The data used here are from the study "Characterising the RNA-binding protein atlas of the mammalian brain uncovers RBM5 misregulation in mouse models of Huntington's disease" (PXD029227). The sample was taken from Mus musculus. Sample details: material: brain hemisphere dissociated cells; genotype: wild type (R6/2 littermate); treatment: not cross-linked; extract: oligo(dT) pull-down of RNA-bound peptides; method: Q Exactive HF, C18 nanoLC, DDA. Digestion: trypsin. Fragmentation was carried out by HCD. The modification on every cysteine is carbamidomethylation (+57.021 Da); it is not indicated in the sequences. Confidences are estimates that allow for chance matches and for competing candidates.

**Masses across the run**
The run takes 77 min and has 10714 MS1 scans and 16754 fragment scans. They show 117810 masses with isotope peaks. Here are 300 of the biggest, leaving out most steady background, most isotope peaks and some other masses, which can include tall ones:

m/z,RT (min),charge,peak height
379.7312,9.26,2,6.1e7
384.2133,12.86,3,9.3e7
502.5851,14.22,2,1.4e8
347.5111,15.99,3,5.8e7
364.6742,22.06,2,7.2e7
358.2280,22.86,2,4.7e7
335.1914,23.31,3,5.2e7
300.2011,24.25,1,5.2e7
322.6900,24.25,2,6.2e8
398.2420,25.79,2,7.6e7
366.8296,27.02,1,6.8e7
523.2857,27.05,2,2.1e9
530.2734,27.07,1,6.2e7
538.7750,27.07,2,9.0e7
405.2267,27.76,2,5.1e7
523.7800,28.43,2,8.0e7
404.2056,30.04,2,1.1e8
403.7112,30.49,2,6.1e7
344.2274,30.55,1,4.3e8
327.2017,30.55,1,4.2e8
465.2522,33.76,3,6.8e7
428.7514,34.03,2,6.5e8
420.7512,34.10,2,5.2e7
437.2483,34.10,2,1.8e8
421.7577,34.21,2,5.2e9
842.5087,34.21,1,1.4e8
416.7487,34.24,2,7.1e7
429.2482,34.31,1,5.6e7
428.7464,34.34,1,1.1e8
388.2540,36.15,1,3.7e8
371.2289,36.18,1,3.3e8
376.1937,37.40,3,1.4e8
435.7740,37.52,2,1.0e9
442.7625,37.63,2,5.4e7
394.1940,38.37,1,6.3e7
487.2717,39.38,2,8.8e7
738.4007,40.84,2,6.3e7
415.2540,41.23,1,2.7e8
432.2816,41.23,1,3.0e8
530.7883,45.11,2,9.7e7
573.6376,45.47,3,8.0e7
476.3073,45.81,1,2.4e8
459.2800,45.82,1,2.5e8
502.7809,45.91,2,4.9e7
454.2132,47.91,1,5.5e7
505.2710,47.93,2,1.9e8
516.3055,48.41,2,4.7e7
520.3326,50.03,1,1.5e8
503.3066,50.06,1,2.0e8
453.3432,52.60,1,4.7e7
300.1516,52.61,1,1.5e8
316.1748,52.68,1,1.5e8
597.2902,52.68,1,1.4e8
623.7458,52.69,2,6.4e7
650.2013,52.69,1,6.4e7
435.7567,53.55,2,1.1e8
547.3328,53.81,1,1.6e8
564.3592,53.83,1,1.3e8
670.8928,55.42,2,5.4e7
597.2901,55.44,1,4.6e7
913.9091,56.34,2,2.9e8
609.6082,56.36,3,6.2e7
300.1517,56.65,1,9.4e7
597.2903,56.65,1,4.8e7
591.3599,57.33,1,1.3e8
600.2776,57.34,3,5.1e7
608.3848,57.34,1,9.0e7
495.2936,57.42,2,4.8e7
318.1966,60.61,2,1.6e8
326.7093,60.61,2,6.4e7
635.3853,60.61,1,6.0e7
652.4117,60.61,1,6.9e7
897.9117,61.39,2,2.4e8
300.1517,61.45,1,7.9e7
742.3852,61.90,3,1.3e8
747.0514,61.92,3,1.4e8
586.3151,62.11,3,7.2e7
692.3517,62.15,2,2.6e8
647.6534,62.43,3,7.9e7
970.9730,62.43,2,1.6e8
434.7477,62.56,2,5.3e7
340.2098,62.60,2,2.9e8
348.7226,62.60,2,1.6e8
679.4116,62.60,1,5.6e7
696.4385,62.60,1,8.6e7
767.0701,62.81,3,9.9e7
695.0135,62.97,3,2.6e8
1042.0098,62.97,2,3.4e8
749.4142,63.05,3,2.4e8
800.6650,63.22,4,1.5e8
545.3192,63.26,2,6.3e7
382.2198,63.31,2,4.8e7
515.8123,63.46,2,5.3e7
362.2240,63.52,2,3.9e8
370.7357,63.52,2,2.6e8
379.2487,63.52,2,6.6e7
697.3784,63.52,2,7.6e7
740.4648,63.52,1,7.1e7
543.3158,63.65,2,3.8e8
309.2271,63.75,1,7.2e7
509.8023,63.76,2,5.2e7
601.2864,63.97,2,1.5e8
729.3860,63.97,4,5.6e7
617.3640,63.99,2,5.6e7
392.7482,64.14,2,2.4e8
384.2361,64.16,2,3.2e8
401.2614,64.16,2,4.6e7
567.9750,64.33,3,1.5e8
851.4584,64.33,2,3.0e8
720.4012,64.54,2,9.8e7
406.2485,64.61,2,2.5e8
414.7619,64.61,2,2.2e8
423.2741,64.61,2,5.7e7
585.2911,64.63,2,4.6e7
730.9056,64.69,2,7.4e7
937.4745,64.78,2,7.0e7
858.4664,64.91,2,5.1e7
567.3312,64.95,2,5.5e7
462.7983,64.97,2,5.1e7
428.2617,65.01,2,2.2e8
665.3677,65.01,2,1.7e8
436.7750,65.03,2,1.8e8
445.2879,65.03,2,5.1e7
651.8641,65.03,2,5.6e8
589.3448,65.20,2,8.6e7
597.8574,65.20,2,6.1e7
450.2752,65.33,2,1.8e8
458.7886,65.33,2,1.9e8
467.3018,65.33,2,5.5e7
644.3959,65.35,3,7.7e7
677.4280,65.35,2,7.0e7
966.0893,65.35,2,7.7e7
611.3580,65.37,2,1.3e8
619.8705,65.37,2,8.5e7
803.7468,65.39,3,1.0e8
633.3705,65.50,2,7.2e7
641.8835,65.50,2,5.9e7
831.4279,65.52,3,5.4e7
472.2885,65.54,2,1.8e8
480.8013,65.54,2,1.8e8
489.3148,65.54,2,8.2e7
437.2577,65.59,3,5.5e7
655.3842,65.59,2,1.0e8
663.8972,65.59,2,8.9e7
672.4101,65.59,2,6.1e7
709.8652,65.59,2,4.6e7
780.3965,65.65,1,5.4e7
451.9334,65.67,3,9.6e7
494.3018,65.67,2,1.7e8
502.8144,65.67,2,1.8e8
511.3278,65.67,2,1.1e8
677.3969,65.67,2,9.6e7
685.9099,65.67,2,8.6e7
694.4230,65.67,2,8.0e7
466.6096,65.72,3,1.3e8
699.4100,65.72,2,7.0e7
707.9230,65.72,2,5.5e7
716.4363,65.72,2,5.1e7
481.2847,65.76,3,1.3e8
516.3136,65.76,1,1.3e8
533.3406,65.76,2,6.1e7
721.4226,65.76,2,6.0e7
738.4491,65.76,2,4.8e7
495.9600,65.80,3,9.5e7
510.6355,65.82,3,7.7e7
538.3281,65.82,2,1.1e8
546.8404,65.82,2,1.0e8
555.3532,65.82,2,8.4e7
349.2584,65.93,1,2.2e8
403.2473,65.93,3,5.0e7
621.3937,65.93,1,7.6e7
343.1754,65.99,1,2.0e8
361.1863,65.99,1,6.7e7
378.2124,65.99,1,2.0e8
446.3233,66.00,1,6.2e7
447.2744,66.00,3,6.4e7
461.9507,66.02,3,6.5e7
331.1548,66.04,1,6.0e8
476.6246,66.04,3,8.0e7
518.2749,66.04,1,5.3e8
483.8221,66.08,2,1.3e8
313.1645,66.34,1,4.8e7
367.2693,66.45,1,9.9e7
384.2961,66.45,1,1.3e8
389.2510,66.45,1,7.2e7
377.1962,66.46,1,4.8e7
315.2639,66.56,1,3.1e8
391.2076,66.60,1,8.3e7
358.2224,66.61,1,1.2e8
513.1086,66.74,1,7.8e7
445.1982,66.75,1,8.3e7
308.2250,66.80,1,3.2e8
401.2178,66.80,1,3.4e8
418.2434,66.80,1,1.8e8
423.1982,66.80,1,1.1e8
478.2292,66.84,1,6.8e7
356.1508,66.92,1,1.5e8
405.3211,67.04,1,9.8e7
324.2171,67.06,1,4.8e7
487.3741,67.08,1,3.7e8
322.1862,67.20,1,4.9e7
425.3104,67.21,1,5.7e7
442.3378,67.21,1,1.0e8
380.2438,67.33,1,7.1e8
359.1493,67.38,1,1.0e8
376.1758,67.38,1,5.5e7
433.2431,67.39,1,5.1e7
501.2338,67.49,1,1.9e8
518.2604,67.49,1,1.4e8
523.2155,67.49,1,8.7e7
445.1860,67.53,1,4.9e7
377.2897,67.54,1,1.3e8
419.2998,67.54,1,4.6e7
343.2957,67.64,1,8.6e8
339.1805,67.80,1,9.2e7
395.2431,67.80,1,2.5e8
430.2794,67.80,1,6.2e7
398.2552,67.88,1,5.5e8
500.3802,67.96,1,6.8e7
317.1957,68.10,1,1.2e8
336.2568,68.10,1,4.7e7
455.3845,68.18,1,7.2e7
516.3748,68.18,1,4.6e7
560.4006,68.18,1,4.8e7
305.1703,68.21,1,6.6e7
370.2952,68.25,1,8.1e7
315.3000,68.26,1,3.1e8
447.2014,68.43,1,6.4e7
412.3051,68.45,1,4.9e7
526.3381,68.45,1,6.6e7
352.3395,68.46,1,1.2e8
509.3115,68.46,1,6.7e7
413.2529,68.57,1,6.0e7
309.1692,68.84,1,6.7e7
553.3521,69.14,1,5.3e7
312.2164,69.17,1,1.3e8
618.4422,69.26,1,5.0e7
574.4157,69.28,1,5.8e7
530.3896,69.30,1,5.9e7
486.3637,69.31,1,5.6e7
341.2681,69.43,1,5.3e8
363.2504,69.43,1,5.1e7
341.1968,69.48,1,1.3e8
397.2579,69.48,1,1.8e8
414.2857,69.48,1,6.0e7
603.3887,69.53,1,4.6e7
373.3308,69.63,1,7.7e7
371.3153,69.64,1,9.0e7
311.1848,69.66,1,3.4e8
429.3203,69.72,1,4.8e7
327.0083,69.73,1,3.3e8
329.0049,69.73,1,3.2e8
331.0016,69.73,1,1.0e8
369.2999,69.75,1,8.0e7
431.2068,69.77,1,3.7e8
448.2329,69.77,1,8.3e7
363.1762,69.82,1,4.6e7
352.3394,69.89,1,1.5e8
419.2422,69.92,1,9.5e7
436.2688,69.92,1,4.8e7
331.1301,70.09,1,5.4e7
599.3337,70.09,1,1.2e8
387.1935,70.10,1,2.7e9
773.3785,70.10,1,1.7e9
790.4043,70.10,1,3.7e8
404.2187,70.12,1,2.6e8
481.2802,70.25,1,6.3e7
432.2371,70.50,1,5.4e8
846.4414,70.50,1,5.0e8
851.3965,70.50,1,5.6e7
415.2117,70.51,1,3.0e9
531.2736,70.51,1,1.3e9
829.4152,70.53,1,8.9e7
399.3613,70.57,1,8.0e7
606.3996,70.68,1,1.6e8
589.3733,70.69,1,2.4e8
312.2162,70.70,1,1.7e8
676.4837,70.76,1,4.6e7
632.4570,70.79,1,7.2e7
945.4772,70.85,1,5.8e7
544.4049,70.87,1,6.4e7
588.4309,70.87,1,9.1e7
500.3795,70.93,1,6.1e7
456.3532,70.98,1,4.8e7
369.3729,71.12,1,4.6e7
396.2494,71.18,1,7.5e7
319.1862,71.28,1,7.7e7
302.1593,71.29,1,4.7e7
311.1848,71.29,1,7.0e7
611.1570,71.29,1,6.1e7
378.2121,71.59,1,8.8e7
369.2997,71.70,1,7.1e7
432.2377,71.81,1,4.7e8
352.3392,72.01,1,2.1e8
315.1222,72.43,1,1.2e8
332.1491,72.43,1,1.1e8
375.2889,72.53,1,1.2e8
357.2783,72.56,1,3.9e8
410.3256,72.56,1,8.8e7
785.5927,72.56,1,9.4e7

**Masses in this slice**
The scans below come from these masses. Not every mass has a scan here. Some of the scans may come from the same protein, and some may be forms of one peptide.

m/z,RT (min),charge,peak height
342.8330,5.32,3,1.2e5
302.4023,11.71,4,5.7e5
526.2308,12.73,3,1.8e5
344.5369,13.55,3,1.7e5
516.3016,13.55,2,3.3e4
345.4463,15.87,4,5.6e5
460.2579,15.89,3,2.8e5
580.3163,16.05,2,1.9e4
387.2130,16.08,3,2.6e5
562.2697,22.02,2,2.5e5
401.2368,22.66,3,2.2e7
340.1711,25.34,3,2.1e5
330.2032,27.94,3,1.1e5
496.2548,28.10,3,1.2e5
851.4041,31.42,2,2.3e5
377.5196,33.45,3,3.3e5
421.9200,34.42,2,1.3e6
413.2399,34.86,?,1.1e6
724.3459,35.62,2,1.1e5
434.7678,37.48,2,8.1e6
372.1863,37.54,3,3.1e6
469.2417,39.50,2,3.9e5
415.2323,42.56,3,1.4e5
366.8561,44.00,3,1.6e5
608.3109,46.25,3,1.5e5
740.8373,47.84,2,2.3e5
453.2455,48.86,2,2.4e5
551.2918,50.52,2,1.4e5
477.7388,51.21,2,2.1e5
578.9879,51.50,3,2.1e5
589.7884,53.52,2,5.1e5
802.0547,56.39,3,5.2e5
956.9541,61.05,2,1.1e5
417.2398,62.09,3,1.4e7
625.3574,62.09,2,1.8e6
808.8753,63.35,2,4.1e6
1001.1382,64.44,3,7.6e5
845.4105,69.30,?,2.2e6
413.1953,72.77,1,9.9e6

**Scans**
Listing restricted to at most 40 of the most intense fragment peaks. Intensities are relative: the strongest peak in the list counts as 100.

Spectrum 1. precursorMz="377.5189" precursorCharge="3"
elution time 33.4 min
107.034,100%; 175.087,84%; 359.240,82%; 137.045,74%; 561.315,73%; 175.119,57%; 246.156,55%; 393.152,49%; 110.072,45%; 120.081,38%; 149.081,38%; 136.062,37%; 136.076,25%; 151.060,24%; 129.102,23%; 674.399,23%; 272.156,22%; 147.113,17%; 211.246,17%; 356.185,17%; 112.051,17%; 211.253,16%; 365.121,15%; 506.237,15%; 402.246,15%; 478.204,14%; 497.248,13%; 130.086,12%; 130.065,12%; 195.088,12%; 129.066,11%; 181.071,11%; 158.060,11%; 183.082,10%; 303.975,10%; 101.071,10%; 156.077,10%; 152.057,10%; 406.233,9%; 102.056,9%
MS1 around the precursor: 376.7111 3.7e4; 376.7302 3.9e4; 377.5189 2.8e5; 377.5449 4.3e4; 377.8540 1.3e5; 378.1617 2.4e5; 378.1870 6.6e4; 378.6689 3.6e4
Matches: {"M[Oxidation]GDHLW[Oxidation]IAR": "good"}
Identified fragments: H immonium = 110.07, y1 = 175.12, y2 = 246.16, precursor-CH4SO 3+ = 356.19, y3 = 359.24, b4-CH4SO = 393.15, y6 2+ = 406.23, b5-CH4SO = 506.24, y4 = 561.32, y5 = 674.40

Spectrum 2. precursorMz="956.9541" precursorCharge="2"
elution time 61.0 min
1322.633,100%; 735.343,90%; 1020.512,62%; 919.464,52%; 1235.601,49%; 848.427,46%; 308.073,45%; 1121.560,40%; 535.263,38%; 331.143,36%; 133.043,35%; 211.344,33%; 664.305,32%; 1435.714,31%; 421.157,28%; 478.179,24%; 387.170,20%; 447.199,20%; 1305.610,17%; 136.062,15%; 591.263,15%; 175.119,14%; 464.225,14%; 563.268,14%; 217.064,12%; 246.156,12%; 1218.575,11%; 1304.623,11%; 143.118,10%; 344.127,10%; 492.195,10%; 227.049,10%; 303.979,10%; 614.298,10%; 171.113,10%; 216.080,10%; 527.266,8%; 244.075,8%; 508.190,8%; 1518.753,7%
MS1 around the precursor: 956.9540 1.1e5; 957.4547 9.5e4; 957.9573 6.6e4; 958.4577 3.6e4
Matches: {"AVCM[Oxidation]LSNTTAIAEAW[Dioxidation]AR": "good"}
Identified fragments: C(cam) immonium = 133.04, a2 = 143.12, b2 = 171.11, y1 = 175.12, y2 = 246.16, internal CM[Oxidation] = 308.07, b3 = 331.14, internal CM[Oxidation]L = 421.16, y3-NH3 = 447.20, y3 = 464.23, b4 = 478.18, internal CM[Oxidation]LS = 508.19, b5-CH4SO = 527.27, y4 = 535.26, a5 = 563.27, b5 = 591.26, b6-CH4SO = 614.30, y5 = 664.31, y6 = 735.34, y7 = 848.43, y8 = 919.46, y9 = 1020.51, y10 = 1121.56, y11-NH3 = 1218.58, y11 = 1235.60, y12-H2O = 1304.62, y12-NH3 = 1305.61, y12 = 1322.63, y13 = 1435.71, y14-CH4SO = 1518.75

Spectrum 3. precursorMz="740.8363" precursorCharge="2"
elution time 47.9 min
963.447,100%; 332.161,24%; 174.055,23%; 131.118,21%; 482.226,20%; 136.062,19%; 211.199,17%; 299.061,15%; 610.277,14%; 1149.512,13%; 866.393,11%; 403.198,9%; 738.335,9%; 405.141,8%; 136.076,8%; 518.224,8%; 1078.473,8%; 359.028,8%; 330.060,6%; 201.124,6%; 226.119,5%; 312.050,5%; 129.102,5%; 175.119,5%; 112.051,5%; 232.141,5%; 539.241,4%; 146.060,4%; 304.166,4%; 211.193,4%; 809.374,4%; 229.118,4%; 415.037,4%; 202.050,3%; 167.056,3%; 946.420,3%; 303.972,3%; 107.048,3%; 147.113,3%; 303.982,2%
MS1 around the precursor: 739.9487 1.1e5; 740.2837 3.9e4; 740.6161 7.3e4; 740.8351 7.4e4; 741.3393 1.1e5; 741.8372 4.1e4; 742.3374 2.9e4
Matches: {"LW[Dioxidation]ADPGAQACFGR": "good"}
Identified fragments: y1 = 175.12, internal PGA = 226.12, y2 = 232.14, a2 = 304.17, b2 = 332.16, b3 = 403.20, internal W[Dioxidation]AD = 405.14, y9 2+ = 482.23, b4 = 518.22, y4 = 539.24, y5 = 610.28, y6 = 738.34, y7 = 809.37, y8 = 866.39, y9-NH3 = 946.42, y9 = 963.45, y10 = 1078.47, y11 = 1149.51

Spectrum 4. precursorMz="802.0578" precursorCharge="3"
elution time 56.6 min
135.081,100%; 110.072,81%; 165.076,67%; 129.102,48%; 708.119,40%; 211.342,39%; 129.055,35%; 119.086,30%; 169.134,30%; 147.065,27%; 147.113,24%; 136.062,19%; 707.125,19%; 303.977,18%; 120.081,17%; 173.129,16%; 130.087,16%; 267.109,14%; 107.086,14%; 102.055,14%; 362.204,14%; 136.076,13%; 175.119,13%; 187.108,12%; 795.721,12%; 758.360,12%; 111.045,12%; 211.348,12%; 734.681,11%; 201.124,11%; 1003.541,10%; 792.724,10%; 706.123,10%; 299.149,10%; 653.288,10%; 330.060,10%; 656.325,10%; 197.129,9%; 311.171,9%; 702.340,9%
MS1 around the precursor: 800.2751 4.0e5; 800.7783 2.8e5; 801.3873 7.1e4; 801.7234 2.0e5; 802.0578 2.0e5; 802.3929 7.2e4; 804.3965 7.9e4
Matches: {"KLTFECSDGTSFAEEVEKPTK as its M+1 isotope": "speculative", "ISSLSVTSSPQ[Deamidated]SEEPGEALEVEK": "speculative", "DLLDRFQM[Oxidation]LHSRAEDWEVK": "speculative"}
Different peptides fit this precursor.
Identified fragments, assuming the first: E immonium = 102.06, F immonium = 120.08, y1-H2O = 129.10, y1-NH3 = 130.09, y1 = 147.11, precursor-H2O 3+ = 795.72

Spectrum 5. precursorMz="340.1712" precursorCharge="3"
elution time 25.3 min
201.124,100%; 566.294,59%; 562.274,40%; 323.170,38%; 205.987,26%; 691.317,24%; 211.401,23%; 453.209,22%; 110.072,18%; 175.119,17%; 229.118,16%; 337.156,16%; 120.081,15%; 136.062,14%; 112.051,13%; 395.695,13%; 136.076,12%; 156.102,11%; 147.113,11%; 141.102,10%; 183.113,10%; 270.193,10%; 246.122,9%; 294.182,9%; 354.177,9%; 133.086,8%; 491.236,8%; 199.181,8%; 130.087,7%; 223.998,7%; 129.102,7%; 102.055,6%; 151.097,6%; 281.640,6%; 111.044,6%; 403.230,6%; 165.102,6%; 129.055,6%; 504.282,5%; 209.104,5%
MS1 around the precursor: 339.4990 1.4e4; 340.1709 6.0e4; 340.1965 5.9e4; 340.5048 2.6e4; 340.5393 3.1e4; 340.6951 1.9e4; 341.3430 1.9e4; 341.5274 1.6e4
Matches: {"DIVEAH[Oxidation]YR": "speculative"}
Identified fragments: E immonium = 102.06, H immonium = 110.07, Y immonium = 136.08, y1 = 175.12, a2 = 201.12, b2 = 229.12, y3 2+ = 246.12, y4 2+ = 281.64, y5-H2O 2+ = 337.16, y6 2+ = 395.70, internal VEAH[Oxidation] = 453.21, y3 = 491.24, y4 = 562.27, y5 = 691.32

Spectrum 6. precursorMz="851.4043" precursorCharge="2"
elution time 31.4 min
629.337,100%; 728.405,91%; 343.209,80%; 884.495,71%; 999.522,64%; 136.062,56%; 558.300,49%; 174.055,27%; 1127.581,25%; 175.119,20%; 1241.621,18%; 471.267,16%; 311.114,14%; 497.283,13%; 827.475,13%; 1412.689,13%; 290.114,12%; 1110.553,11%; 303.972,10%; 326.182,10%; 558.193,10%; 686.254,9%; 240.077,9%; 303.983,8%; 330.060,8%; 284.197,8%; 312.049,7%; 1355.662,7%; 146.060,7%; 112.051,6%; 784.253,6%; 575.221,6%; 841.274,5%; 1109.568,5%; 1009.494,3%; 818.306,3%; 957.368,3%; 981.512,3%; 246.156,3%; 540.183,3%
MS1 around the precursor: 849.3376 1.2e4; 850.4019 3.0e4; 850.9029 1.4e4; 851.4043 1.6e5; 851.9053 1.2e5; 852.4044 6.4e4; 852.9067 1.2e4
Matches: {"AW[Dioxidation]GNNQDGVVASQPAR": "good"}
Identified fragments: y1 = 175.12, y2 = 246.16, b2 = 290.11, y3-NH3 = 326.18, y3 = 343.21, y4 = 471.27, b5-NH3 = 558.19, y5 = 558.30, b5 = 575.22, y6 = 629.34, b6-NH3 = 686.25, y7 = 728.41, b7 = 818.31, y8 = 827.48, y9 = 884.50, b9-NH3 = 957.37, y10-H2O = 981.51, y10 = 999.52, y11-H2O = 1109.57, y11-NH3 = 1110.55, y11 = 1127.58, y12 = 1241.62, y13 = 1355.66, y14 = 1412.69

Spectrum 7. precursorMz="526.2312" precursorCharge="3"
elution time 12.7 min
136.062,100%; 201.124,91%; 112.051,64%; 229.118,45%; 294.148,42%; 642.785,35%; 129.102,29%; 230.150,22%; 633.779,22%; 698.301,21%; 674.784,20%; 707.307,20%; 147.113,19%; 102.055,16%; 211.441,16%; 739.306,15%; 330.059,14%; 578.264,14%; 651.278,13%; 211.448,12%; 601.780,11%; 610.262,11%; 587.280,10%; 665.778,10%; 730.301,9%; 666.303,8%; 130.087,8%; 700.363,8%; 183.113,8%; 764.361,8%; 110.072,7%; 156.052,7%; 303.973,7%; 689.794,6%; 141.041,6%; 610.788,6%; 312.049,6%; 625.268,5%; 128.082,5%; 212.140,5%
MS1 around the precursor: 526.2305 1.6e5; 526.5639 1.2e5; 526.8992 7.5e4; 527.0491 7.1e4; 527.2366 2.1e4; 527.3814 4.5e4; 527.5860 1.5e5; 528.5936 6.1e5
Matches: {"VEEGM[Oxidation]NHINQDM[Oxidation]K": "firm"}
Identified fragments: E immonium = 102.06, H immonium = 110.07, y1-H2O = 129.10, y1-NH3 = 130.09, y1 = 147.11, a2 = 201.12, b2 = 229.12, y2-CH4SO = 230.15, y2 = 294.15, y10-CH4SO 2+ = 578.26, y5-CH4SO = 587.28, y10 2+ = 610.26, y11-CH4SO 2+ = 642.79, y5 = 651.28, y11-H2O 2+ = 665.78, y11 2+ = 674.78, y6-CH4SO = 700.36, y12-CH4SO 2+ = 707.31, y12-H2O 2+ = 730.30, y12 2+ = 739.31, y6 = 764.36

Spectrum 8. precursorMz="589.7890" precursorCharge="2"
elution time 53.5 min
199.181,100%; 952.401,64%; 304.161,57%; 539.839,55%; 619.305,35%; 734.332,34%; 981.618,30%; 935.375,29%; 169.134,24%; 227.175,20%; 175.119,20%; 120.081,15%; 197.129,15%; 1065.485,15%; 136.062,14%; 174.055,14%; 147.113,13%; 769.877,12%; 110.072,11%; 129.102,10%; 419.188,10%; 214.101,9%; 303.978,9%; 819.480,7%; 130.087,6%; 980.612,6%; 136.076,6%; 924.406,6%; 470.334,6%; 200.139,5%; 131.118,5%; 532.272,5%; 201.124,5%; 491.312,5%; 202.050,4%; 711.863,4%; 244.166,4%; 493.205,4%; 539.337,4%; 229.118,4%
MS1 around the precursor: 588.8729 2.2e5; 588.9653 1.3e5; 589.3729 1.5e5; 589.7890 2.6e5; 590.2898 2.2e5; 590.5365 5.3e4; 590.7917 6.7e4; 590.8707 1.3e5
Matches: {"LIW[Dioxidation]DSLDER": "good"}
Identified fragments: y1 = 175.12, a2 = 199.18, internal SL = 201.12, b2 = 227.18, internal LD = 229.12, y2 = 304.16, y3 = 419.19, y4 = 532.27, y5 = 619.31, y6 = 734.33, y7-NH3 = 935.38, y7 = 952.40, y8 = 1065.49

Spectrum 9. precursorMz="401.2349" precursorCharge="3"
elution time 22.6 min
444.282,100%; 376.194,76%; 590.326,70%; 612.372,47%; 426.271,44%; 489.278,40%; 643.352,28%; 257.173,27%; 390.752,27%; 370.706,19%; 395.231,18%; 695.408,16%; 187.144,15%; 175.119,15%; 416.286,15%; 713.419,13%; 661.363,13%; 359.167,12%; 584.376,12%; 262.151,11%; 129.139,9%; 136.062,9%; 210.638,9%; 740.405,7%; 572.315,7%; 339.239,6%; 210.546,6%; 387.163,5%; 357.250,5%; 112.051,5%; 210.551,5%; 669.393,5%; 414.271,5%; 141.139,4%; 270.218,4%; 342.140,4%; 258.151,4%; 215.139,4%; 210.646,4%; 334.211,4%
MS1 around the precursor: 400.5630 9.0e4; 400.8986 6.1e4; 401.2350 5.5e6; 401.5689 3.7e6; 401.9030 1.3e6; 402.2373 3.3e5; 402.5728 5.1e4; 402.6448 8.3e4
Matches: {"KVEK[Formyl]VTISNR": "speculative", "K[Formyl]VEKVTISNR": "speculative", "[Formyl]-KVEKVTISNR": "speculative"}
The site of the modification is ambiguous.
Identified fragments, assuming the first: y1 = 175.12, internal TI-CO = 187.14, internal TI = 215.14, y3-NH3 = 359.17, y3 = 376.19, precursor-H2O 3+ = 395.23, y4 = 489.28, y5-H2O = 572.32, a5 = 584.38, y5 = 590.33, b5 = 612.37, b6-H2O = 695.41, b6 = 713.42

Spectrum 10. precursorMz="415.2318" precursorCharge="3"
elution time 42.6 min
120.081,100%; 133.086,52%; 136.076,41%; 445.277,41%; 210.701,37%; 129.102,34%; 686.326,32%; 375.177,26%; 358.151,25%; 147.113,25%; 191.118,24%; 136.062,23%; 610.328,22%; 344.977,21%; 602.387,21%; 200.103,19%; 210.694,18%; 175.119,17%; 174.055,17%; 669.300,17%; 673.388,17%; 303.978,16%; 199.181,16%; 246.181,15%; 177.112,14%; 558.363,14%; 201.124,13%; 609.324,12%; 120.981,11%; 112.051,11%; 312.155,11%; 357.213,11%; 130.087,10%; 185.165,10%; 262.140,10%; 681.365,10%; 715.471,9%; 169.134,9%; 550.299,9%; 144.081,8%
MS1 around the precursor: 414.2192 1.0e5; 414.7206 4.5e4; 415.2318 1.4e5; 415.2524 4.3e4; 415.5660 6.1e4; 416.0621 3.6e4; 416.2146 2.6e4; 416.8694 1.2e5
Matches: {"W[Dioxidation]RPVDLAQVK": "good"}
Identified fragments: y1-H2O = 129.10, y1-NH3 = 130.09, y1 = 147.11, y2 = 246.18, internal PVD = 312.16, y3-NH3 = 357.21, b2-NH3 = 358.15, b2 = 375.18, y4 = 445.28, y5 = 558.36, b5-NH3 = 669.30, y6 = 673.39, b5 = 686.33

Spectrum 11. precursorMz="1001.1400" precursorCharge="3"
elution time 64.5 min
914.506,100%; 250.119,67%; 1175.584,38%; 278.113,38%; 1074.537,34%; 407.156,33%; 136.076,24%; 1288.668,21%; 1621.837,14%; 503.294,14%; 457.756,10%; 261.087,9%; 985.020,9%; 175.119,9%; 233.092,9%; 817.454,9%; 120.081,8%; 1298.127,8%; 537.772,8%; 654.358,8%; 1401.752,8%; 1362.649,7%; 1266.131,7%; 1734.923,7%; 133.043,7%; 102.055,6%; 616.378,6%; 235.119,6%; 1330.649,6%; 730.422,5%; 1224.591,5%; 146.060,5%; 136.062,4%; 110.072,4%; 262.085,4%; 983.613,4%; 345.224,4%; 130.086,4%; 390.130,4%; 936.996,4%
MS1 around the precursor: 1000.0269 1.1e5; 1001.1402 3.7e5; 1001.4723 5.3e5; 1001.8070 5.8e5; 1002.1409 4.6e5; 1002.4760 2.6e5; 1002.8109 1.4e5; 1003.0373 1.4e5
Matches: {"NYEFM[Oxidation]W[Dioxidation]NPHLGYILTCPSNLGTGLR": "good"}
Identified fragments: E immonium = 102.06, H immonium = 110.07, F immonium = 120.08, C(cam) immonium = 133.04, Y immonium = 136.08, y1 = 175.12, internal PH = 235.12, a2 = 250.12, b2-NH3 = 261.09, internal TC = 262.09, b2 = 278.11, y3 = 345.22, b3-NH3 = 390.13, b3 = 407.16, y9 2+ = 457.76, y5 = 503.29, y10 2+ = 537.77, y6 = 616.38, y7 = 730.42, y8 = 817.45, y9 = 914.51, y18 2+ = 985.02, y10 = 1074.54, y11 = 1175.58, y21 2+ = 1224.59, y22-CH4SO 2+ = 1266.13, y12 = 1288.67, y22 2+ = 1298.13, y23-CH4SO 2+ = 1330.65, y23 2+ = 1362.65, y13 = 1401.75, y15 = 1621.84, y16 = 1734.92

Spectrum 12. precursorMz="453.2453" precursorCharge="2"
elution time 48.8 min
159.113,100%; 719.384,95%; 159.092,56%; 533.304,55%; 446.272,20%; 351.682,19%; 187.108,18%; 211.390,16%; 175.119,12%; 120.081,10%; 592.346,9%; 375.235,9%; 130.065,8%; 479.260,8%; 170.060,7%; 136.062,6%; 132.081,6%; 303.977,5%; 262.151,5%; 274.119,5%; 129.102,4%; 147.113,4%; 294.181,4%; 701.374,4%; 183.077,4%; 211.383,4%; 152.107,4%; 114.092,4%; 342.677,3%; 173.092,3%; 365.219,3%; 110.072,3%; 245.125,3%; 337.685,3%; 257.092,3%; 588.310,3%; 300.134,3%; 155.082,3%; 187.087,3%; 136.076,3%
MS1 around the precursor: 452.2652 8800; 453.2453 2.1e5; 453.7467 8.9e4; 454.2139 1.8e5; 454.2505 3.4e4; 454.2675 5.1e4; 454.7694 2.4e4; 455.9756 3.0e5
Matches: {"SVWSALSR": "firm"}
Identified fragments: W immonium = 159.09, a2 = 159.11, y1 = 175.12, b2 = 187.11, y2-NH3 = 245.13, y2 = 262.15, internal WS = 274.12, y6-NH3 2+ = 351.68, y3 = 375.24, y4 = 446.27, y5 = 533.30, y6-H2O = 701.37, y6 = 719.38

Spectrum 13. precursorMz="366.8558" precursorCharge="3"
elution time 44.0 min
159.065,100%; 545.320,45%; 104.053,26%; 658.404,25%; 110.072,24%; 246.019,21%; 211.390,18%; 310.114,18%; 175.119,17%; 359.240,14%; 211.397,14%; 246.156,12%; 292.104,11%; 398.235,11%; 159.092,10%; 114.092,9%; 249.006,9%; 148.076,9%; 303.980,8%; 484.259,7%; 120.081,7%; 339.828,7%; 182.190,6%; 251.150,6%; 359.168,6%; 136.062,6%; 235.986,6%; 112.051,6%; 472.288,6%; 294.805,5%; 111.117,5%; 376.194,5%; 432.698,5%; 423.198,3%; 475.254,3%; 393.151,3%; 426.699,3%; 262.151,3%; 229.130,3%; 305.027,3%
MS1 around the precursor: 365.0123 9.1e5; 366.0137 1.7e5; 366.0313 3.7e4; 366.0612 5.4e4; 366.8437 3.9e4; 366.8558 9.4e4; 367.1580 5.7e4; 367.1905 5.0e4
Compared with scan 1, the neutral mass is about 31.99 Da lighter. Recurring here: scan 1's y1, y2 and y3.
Matches: {"MGDHLWIAR": "firm"}
Identified fragments: M immonium = 104.05, H immonium = 110.07, W immonium = 159.09, y1 = 175.12, y2-NH3 = 229.13, y2 = 246.16, internal GDH = 310.11, y3 = 359.24, y6 2+ = 398.24, internal GDHL = 423.20, y8-H2O 2+ = 475.25, y8 2+ = 484.26, y4 = 545.32, y5 = 658.40

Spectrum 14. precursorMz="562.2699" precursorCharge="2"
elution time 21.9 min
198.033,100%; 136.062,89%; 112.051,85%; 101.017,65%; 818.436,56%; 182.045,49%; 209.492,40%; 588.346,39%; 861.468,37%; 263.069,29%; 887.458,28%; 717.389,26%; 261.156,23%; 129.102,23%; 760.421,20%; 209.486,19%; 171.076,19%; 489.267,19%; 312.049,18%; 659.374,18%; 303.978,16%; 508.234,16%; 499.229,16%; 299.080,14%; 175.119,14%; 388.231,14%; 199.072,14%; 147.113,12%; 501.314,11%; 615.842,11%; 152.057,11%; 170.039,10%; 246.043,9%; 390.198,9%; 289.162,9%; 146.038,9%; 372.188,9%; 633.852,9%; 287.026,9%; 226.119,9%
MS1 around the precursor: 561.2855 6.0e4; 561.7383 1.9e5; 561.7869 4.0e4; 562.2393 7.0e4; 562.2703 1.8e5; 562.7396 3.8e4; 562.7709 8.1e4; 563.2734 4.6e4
Matches: {"DM[Oxidation]TTGIVENK": "firm"}
Identified fragments: y1-H2O = 129.10, y1 = 147.11, b2-CH4SO = 199.07, y2 = 261.16, b2 = 263.07, y3-H2O = 372.19, y3 = 390.20, y4 = 489.27, y6 = 659.37, y7 = 760.42, y8 = 861.47

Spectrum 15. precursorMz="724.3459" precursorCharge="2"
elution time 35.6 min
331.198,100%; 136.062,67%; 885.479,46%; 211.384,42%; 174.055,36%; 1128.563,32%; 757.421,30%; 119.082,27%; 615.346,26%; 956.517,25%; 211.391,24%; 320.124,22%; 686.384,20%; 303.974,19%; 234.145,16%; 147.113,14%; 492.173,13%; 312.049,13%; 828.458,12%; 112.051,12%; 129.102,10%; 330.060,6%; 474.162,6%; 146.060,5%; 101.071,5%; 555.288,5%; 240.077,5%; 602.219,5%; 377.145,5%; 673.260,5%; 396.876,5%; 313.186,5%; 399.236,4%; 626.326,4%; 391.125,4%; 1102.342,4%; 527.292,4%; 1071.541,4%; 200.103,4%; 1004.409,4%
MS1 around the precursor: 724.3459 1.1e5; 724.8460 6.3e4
Matches: {"TW[Dioxidation]GDAGAAAGGGIPSK": "good"}
Identified fragments: y1-H2O = 129.10, y1 = 147.11, internal AGA = 200.10, y2 = 234.15, y3-H2O = 313.19, b2 = 320.12, y3 = 331.20, b3 = 377.15, internal W[Dioxidation]GD = 391.13, b4-H2O = 474.16, b4 = 492.17, b6-H2O = 602.22, y7 = 615.35, b7-H2O = 673.26, y8 = 686.38, y9 = 757.42, y10 = 828.46, y11 = 885.48, y12 = 956.52, b12 = 1004.41, y13 = 1071.54, y14 = 1128.56

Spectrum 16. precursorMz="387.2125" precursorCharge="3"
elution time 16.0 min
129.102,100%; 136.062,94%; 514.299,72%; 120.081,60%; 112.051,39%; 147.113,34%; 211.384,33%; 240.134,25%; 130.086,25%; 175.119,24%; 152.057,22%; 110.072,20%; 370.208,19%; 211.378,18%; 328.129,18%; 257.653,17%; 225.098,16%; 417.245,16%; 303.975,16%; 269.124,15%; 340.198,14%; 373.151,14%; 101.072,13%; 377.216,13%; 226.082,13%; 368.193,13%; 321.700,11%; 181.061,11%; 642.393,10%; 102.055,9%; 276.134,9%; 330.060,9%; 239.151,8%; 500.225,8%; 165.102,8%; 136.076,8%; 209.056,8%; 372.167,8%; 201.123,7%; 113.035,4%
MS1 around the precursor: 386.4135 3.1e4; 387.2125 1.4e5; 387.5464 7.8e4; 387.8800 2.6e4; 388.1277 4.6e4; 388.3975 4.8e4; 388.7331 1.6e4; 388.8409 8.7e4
Matches: {"QNFQKPGNVK": "good"}
Identified fragments: a1 = 101.07, F immonium = 120.08, y1-H2O = 129.10, y1-NH3 = 130.09, y1 = 147.11, b2-H2O = 225.10, b2-NH3 = 226.08, y5 2+ = 257.65, internal PGN = 269.12, y6 2+ = 321.70, internal PGNV = 368.19, b3-H2O = 372.17, b3-NH3 = 373.15, y7-NH3 2+ = 377.22, y4 = 417.25, b4-H2O = 500.23, y5 = 514.30, y6 = 642.39

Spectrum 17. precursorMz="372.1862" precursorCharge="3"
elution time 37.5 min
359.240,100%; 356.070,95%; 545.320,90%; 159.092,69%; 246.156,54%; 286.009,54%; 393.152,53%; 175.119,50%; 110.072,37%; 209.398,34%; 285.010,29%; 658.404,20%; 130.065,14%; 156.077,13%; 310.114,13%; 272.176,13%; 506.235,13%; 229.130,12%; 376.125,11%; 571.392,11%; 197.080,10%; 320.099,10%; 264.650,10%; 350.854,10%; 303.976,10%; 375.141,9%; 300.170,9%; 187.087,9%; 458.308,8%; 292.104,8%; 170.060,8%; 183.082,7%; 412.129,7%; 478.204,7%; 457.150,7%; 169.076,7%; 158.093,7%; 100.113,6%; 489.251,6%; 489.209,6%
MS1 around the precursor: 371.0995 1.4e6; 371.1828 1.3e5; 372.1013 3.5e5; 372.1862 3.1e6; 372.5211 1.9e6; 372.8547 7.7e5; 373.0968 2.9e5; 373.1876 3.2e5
Compared with scan 1, the neutral mass is about 16.00 Da lighter. The peaks in common include scan 1's y1, y2 and y3. Moved by the same mass: that scan's y4 to 545.32, y5 to 658.40.
Matches: {"M[Oxidation]GDHLWIAR": "firm"}
Identified fragments: H immonium = 110.07, y1-NH3 = 158.09, W immonium = 159.09, y1 = 175.12, y2-NH3 = 229.13, y2 = 246.16, y4-NH3 2+ = 264.65, internal LW-CO = 272.18, internal LW = 300.17, internal GDH = 310.11, precursor-CH4SO 3+ = 350.85, y3 = 359.24, b4-CH4SO = 393.15, b4 = 457.15, b5-CH4SO = 506.24, y4 = 545.32, y5 = 658.40

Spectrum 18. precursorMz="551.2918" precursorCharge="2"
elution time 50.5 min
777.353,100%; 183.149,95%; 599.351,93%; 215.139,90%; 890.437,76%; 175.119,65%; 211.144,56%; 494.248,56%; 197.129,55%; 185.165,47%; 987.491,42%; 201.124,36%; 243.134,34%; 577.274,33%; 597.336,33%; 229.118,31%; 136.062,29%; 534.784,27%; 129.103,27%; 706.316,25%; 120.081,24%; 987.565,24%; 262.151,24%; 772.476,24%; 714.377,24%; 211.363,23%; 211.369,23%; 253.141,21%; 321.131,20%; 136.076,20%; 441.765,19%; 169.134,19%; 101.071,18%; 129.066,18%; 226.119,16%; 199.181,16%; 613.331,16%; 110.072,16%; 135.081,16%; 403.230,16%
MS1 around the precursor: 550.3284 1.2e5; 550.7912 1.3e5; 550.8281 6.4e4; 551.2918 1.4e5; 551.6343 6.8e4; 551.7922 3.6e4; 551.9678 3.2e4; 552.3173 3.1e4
Matches: no peptide assigned

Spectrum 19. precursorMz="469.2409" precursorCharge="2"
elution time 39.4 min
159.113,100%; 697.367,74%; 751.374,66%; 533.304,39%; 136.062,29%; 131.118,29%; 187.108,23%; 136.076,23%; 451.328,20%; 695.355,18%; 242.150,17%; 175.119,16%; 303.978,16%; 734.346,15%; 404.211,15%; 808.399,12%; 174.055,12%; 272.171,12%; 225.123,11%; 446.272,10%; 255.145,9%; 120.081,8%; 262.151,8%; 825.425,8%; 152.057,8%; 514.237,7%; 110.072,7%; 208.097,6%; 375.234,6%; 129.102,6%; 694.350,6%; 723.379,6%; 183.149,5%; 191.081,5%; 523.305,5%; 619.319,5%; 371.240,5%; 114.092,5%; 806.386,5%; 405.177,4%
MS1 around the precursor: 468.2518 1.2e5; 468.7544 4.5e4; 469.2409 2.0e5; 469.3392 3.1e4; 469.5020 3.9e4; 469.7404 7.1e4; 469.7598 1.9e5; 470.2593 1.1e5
Relative to scan 12, the neutral mass is about 31.99 Da heavier. Shared peaks include that scan's b2, y1, y2, y3, y4 and y5. Shifted by that mass: that scan's y6 to 751.37.
Matches: {"SVW[Dioxidation]SALSR": "good"}
Identified fragments: a2 = 159.11, y1 = 175.12, b2 = 187.11, y2 = 262.15, y3 = 375.23, b3 = 405.18, y4 = 446.27, y5 = 533.30, y6-NH3 = 734.35, y6 = 751.37

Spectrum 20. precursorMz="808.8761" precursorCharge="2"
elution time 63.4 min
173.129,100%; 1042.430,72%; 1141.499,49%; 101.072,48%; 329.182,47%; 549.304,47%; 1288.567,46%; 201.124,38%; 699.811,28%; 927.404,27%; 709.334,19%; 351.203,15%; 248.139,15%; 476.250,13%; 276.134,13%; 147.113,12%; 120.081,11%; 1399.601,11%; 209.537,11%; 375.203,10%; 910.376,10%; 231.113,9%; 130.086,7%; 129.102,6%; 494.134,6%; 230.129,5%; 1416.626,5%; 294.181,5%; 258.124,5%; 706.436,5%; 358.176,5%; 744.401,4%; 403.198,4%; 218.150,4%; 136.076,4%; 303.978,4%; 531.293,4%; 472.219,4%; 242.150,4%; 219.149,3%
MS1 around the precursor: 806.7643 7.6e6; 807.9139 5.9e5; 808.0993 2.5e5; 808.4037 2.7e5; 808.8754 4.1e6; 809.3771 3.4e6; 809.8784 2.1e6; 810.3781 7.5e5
Matches: {"SIQFVDW[Dioxidation]CPTGFK": "good"}
Identified fragments: Q immonium = 101.07, F immonium = 120.08, y1-H2O = 129.10, y1-NH3 = 130.09, y1 = 147.11, a2 = 173.13, b2 = 201.12, internal IQ = 242.15, internal QF-CO = 248.14, internal QF = 276.13, y2 = 294.18, b3 = 329.18, y3 = 351.20, internal QFV = 375.20, internal PTGF = 403.20, b4 = 476.25, internal DW[Dioxidation]C = 494.13, y5-H2O = 531.29, y5 = 549.30, y11-H2O 2+ = 699.81, y6 = 709.33, y7-NH3 = 910.38, y7 = 927.40, y8 = 1042.43, y9 = 1141.50, y10 = 1288.57, y11-NH3 = 1399.60, y11 = 1416.63

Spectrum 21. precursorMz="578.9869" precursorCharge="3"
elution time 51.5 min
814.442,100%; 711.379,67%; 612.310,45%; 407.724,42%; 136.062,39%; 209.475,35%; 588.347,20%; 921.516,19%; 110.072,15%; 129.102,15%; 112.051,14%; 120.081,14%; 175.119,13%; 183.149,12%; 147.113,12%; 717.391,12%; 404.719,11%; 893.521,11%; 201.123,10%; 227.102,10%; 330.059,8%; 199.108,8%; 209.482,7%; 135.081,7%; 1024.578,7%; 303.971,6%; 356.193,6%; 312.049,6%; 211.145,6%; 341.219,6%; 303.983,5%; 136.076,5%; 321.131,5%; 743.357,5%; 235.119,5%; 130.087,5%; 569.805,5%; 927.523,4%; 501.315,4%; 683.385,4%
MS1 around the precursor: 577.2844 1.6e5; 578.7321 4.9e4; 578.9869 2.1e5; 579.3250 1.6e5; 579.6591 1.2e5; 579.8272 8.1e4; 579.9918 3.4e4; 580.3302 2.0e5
Matches: {"RPGSVDVPLPESNIVR": "firm"}
Identified fragments: y1 = 175.12, internal PL-CO = 183.15, internal PE-CO = 199.11, internal PL = 211.15, internal PE = 227.10, b7 2+ = 356.19, b8 2+ = 404.72, y7 2+ = 407.72, y4 = 501.32, y5 = 588.35, b6 = 612.31, a7 = 683.39, b7 = 711.38, y6 = 717.39, y7 = 814.44, a9 = 893.52, b9 = 921.52, y8 = 927.52, y9 = 1024.58

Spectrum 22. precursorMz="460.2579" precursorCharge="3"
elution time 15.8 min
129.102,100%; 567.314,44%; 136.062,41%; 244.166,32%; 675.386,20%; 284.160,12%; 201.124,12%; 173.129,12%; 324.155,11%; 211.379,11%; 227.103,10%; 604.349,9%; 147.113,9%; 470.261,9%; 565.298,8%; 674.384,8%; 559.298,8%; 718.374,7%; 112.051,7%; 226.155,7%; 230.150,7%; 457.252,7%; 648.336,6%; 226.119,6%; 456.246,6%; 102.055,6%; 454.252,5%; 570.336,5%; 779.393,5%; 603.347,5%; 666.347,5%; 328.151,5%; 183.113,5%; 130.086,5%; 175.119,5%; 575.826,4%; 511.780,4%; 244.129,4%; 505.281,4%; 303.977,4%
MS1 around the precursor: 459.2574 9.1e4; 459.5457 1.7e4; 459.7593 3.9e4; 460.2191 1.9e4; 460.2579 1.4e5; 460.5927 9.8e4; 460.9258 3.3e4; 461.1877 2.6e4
Matches: {"EVKPETKPPEPK": "firm"}
Identified fragments: a1 = 102.06, y1-H2O = 129.10, y1-NH3 = 130.09, y1 = 147.11, a2 = 201.12, y2-H2O = 226.16, y2 = 244.17, y5 2+ = 284.16, internal PPE = 324.16, internal PET = 328.15, precursor-H2O 3+ = 454.25, internal KPET = 456.25, y4 = 470.26, y9 2+ = 511.78, b10-H2O 2+ = 559.30, b5-H2O = 565.30, y5 = 567.31, y10 2+ = 575.83, b6-H2O = 666.35

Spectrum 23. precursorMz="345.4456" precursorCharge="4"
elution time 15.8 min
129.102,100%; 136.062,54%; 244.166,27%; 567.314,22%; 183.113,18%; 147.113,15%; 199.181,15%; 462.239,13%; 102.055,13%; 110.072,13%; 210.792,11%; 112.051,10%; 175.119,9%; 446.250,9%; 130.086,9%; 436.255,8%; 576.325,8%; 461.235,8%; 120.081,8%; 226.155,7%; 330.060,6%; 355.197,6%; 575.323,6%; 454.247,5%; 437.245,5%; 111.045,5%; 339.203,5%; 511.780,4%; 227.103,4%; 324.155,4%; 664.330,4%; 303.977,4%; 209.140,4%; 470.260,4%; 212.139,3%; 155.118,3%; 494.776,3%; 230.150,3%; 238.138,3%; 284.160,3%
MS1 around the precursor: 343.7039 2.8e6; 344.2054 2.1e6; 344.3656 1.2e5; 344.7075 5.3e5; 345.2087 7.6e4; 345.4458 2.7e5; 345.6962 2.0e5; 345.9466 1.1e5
The same neutral mass as scan 22, in a different charge state and at about the same time. The peaks in common include that scan's y1, y2, y4, y5, y5 2+ and y9 2+.
Matches: {"EVKPETKPPEPK": "good"}
Identified fragments: a1 = 102.06, y1-H2O = 129.10, y1-NH3 = 130.09, y1 = 147.11, y2-H2O = 226.16, y2 = 244.17, y5 2+ = 284.16, internal PPE = 324.16, b3-H2O = 339.20, y3-H2O = 355.20, b4-H2O = 436.26, b8-H2O 2+ = 446.25, y8-H2O 2+ = 454.25, y4 = 470.26, b9-H2O 2+ = 494.78, y9 2+ = 511.78, y5 = 567.31

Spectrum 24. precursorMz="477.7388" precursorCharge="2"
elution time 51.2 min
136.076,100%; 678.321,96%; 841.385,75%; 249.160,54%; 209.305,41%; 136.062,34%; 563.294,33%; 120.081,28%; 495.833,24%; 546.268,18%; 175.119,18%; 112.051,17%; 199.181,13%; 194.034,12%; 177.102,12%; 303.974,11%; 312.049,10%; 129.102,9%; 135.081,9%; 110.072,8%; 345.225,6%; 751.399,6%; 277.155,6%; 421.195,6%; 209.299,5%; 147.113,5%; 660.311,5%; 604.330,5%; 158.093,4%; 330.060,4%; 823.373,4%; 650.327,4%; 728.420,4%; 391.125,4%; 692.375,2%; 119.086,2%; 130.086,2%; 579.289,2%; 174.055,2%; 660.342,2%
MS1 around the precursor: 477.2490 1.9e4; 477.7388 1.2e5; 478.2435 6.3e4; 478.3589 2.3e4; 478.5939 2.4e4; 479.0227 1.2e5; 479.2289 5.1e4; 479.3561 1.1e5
Matches: {"LYDW[Dioxidation]GLR": "good"}
Identified fragments: Y immonium = 136.08, y1-NH3 = 158.09, y1 = 175.12, a2 = 249.16, b2 = 277.16, y3 = 345.23, internal DW[Dioxidation]G = 391.13, y6 2+ = 421.20, y4-NH3 = 546.27, y4 = 563.29, y5-H2O = 660.31, y5 = 678.32, y6-H2O = 823.37, y6 = 841.39

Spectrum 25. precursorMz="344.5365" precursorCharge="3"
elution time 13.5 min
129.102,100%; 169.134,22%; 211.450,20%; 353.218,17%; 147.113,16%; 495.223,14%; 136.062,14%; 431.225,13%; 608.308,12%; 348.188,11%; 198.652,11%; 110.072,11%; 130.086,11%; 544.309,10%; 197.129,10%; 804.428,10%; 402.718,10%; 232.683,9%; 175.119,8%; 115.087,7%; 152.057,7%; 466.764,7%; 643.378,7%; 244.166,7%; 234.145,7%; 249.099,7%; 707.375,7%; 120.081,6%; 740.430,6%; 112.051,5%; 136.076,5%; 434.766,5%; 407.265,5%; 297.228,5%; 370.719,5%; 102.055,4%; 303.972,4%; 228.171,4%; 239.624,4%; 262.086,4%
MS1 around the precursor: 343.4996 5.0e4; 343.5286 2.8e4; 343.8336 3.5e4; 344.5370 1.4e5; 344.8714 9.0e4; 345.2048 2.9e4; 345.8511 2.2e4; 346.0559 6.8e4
Matches: {"VKPVLM[Oxidation]NSK": "firm"}
Identified fragments: y1-H2O = 129.10, y1-NH3 = 130.09, y1 = 147.11, b2 = 228.17, y2 = 234.15, a3 = 297.23, y3 = 348.19, y7-CH4SO 2+ = 370.72, y7 2+ = 402.72, b4-NH3 = 407.27, y4-CH4SO = 431.23, y8-CH4SO 2+ = 434.77, y8 2+ = 466.76, y4 = 495.22, y5-CH4SO = 544.31, y5 = 608.31, y6-CH4SO = 643.38, y6 = 707.38, y7-CH4SO = 740.43, y7 = 804.43

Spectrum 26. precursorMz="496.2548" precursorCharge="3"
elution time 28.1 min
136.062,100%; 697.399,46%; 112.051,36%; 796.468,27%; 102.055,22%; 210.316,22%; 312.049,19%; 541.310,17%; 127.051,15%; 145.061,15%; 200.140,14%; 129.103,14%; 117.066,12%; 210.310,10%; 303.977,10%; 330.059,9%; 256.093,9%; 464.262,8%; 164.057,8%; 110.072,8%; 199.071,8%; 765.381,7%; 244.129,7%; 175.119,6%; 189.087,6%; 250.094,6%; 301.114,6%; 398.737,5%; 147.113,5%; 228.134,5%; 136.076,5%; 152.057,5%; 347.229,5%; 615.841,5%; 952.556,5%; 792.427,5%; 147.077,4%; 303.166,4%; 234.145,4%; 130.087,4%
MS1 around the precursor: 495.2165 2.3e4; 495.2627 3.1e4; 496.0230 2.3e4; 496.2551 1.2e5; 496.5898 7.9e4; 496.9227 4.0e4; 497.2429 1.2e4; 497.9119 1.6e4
Matches: {"GSESSSGVVGVGHLSK": "firm"}
Identified fragments: E immonium = 102.06, H immonium = 110.07, a2 = 117.07, b2-H2O = 127.05, y1-H2O = 129.10, y1-NH3 = 130.09, b2 = 145.06, y1 = 147.11, y2 = 234.15, internal SGV = 244.13, b3-H2O = 256.09, y3 = 347.23, y8 2+ = 398.74, y5 = 541.31, y7 = 697.40, y8 = 796.47, y10 = 952.56

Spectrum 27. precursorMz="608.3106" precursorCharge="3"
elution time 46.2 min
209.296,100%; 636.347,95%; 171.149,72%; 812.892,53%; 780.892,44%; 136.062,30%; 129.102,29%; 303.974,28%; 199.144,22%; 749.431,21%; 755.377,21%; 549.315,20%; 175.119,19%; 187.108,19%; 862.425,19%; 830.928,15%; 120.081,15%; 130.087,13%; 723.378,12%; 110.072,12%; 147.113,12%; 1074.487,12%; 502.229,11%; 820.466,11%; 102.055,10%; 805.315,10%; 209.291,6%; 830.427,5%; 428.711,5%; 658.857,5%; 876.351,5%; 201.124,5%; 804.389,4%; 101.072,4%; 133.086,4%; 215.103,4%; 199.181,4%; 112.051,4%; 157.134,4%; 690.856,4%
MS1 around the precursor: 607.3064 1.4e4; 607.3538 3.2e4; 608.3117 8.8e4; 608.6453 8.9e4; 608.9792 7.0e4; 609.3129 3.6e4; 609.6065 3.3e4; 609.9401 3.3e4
Matches: {"VVDEREQM[Oxidation]AISGGFIR": "firm"}
Identified fragments: Q immonium = 101.07, E immonium = 102.06, F immonium = 120.08, a2 = 171.15, y1 = 175.12, internal VD-CO = 187.11, b2 = 199.14, internal IS = 201.12, internal VD = 215.10, b7 2+ = 428.71, b8 2+ = 502.23, y5 = 549.32, y6 = 636.35, y12-CH4SO 2+ = 658.86, y12 2+ = 690.86, y13-CH4SO 2+ = 723.38, y7 = 749.43, y13 2+ = 755.38, y14-CH4SO 2+ = 780.89, y14 2+ = 812.89, y8 = 820.47, y15-CH4SO 2+ = 830.43, y15 2+ = 862.43, b9 = 1074.49

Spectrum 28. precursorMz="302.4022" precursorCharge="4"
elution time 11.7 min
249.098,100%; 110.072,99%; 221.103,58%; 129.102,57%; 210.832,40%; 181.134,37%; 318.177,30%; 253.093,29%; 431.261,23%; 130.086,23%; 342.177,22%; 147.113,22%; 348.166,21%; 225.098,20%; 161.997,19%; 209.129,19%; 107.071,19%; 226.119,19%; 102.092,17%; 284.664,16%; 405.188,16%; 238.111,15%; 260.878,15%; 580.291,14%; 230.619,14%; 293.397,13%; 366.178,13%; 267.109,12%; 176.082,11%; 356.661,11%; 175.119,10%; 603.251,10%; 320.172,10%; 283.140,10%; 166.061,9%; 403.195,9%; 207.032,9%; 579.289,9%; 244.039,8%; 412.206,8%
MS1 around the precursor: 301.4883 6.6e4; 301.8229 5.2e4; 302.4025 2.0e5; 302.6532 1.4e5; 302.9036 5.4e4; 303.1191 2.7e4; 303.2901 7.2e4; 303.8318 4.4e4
Matches: {"EHVGTDHLGNK": "firm"}
Identified fragments: H immonium = 110.07, y1-H2O = 129.10, y1-NH3 = 130.09, y1 = 147.11, internal DH-CO = 225.10, b2-H2O = 249.10, internal DH = 253.09, b2 = 267.11, y5 2+ = 284.66, y3 = 318.18, y6 2+ = 342.18, b3-H2O = 348.17, b3 = 366.18, b4-H2O = 405.19, y8-H2O 2+ = 412.21, y4 = 431.26

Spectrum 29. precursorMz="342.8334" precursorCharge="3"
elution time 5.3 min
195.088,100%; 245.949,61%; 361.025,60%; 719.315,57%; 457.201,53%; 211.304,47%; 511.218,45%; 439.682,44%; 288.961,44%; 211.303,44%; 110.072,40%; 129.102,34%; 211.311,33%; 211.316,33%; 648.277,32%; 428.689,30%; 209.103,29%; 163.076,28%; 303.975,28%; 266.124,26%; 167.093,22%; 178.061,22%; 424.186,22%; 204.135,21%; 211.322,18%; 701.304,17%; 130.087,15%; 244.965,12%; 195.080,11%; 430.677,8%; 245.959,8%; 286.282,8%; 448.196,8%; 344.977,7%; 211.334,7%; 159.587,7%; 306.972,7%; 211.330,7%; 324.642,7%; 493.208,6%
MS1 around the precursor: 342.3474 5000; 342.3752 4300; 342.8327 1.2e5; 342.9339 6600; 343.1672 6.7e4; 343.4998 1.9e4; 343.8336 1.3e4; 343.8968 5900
Matches: {"IGHAHSGM[Dioxidation]GK": "good"}
Identified fragments: H immonium = 110.07, y1-H2O = 129.10, y1-NH3 = 130.09, y2 = 204.14, internal GHA = 266.12, y6 2+ = 324.64, y4 = 424.19, y8 2+ = 428.69, y9-H2O 2+ = 448.20, y9 2+ = 457.20, y5-H2O = 493.21, y5 = 511.22, y6 = 648.28, y7-H2O = 701.30, y7 = 719.32

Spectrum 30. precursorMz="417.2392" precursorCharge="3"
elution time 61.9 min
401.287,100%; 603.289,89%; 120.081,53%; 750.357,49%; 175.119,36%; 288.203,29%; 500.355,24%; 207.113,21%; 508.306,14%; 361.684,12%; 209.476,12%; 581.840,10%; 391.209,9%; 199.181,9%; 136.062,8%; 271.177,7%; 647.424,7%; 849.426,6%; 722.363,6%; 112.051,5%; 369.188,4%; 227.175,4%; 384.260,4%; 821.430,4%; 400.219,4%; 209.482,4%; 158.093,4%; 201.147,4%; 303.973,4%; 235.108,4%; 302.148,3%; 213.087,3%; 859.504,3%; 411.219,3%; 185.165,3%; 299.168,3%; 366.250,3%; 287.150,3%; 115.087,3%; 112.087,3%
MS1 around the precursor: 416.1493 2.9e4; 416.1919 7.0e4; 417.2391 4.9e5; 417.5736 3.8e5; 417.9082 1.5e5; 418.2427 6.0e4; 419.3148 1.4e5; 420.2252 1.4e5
Matches: {"SFRPDFVLIR": "firm"}
Identified fragments: R-NH3 immonium = 112.09, F immonium = 120.08, y1-NH3 = 158.09, y1 = 175.12, internal LI-CO = 199.18, y3 2+ = 201.15, a2 = 207.11, internal PD = 213.09, internal LI = 227.18, b2 = 235.11, y2-NH3 = 271.18, y2 = 288.20, b5 2+ = 302.15, internal RPD = 369.19, y3-NH3 = 384.26, b3 = 391.21, y3 = 401.29, y4 = 500.36, y8 2+ = 508.31, y9 2+ = 581.84, b5 = 603.29, y5 = 647.42, a6 = 722.36, b6 = 750.36, a7 = 821.43, b7 = 849.43, y7 = 859.50

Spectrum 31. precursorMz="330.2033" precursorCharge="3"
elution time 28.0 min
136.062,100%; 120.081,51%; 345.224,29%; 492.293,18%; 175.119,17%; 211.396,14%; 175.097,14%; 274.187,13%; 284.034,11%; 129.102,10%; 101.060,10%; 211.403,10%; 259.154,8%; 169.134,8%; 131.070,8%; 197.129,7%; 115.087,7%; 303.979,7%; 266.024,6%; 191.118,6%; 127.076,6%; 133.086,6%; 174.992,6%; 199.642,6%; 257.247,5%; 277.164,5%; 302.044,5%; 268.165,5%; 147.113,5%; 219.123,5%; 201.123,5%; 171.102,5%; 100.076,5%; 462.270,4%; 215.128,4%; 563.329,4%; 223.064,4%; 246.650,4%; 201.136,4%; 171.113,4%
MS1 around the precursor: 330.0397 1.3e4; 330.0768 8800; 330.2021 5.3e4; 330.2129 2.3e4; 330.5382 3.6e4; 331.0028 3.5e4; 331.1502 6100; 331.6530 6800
Matches: {"TKPVAFAVR": "firm"}
Identified fragments: F immonium = 120.08, y1 = 175.12, y4 2+ = 246.65, internal PVA = 268.17, y2 = 274.19, y3 = 345.22, y4 = 492.29, y5 = 563.33

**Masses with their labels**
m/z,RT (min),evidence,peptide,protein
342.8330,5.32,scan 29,IGHAHSGM[Dioxidation]GK,Syn2
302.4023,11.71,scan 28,EHVGTDHLGNK,Ndufaf2
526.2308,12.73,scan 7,VEEGM[Oxidation]NHINQDM[Oxidation]K,a variant or close relative of Snap25
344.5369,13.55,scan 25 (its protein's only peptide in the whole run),VKPVLM[Oxidation]NSK,Eps15l1 (rests on one peptide)
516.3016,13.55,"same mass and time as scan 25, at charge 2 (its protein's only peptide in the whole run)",VKPVLM[Oxidation]NSK,Eps15l1 (rests on one peptide)
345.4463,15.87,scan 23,EVKPETKPPEPK,Gabra1
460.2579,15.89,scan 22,EVKPETKPPEPK,Gabra1
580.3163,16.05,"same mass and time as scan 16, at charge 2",QNFQKPGNVK,Apoo
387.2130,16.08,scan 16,QNFQKPGNVK,Apoo
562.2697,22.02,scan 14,DM[Oxidation]TTGIVENK,Gnaz
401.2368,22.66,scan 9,KVEK[Formyl]VTISNR (only a guess),"Hsp90ab1, if the peptide is right"
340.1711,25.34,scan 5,DIVEAH[Oxidation]YR (only a guess),"Glul, if the peptide is right"
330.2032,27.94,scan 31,TKPVAFAVR,Cacnb1 (or a close relative)
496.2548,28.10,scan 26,GSESSSGVVGVGHLSK,Ptprn
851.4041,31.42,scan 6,AW[Dioxidation]GNNQDGVVASQPAR,Snap25
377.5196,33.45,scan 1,M[Oxidation]GDHLW[Oxidation]IAR,Glul
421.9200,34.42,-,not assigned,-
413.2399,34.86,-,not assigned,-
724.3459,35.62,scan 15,TW[Dioxidation]GDAGAAAGGGIPSK,Prkar2b
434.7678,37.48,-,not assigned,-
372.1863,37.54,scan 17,M[Oxidation]GDHLWIAR,Glul
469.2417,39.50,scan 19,SVW[Dioxidation]SALSR,Ndufaf2
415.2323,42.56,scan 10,W[Dioxidation]RPVDLAQVK,L1cam
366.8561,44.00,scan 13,MGDHLWIAR,Glul
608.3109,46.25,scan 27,VVDEREQM[Oxidation]AISGGFIR,Snap25
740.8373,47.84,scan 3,LW[Dioxidation]ADPGAQACFGR,Gnaz
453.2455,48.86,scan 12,SVWSALSR,Ndufaf2
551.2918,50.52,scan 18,not assigned,-
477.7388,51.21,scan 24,LYDW[Dioxidation]GLR,Apoo
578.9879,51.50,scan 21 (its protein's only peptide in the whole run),RPGSVDVPLPESNIVR,Gal (rests on one peptide)
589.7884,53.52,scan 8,LIW[Dioxidation]DSLDER,Dst
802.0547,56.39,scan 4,KLTFECSDGTSFAEEVEKPTK as its M+1 isotope (only a guess),-
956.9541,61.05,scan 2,AVCM[Oxidation]LSNTTAIAEAW[Dioxidation]AR,Tuba4a (or a close relative)
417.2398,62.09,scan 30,SFRPDFVLIR,Syn2
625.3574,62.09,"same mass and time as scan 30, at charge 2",SFRPDFVLIR,Syn2
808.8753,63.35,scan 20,SIQFVDW[Dioxidation]CPTGFK,Tuba4a (or a close relative)
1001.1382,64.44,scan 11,NYEFM[Oxidation]W[Dioxidation]NPHLGYILTCPSNLGTGLR,Ckb
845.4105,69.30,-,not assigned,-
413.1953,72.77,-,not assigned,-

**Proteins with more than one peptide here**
- Scans 2 and 20: 2 peptides of Tubulin alpha-4A chain (Tuba4a, P68368). These scans cover residues 340-352 and 374-390 of its 448 residues. Each could also come from a close relative.
- Scans 3 and 14: 2 peptides of Guanine nucleotide-binding protein G(z) subunit alpha (Gnaz, O70443). These scans cover residues 131-143 and 180-189 of its 355 residues.
- Scans 6, 7 and 27: 3 peptides of Synaptosomal-associated protein 25 (Snap25, P60879) or of its close relatives.
- Scans 12, 19 and 28: 2 peptides of NADH dehydrogenase [ubiquinone] 1 alpha subcomplex assembly factor 2 (Ndufaf2, Q59J78). These scans cover residues 10-17 and 21-31 of its 168 residues.
- Scans 16 and 24: 2 peptides of MICOS complex subunit Mic26 (Apoo, Q9DCZ4). These scans cover residues 166-172 and 183-192 of its 198 residues.
- Scans 29 and 30: 2 peptides of Synapsin-2 (Syn2, Q64332). These scans cover residues 178-187 and 271-280 of its 586 residues.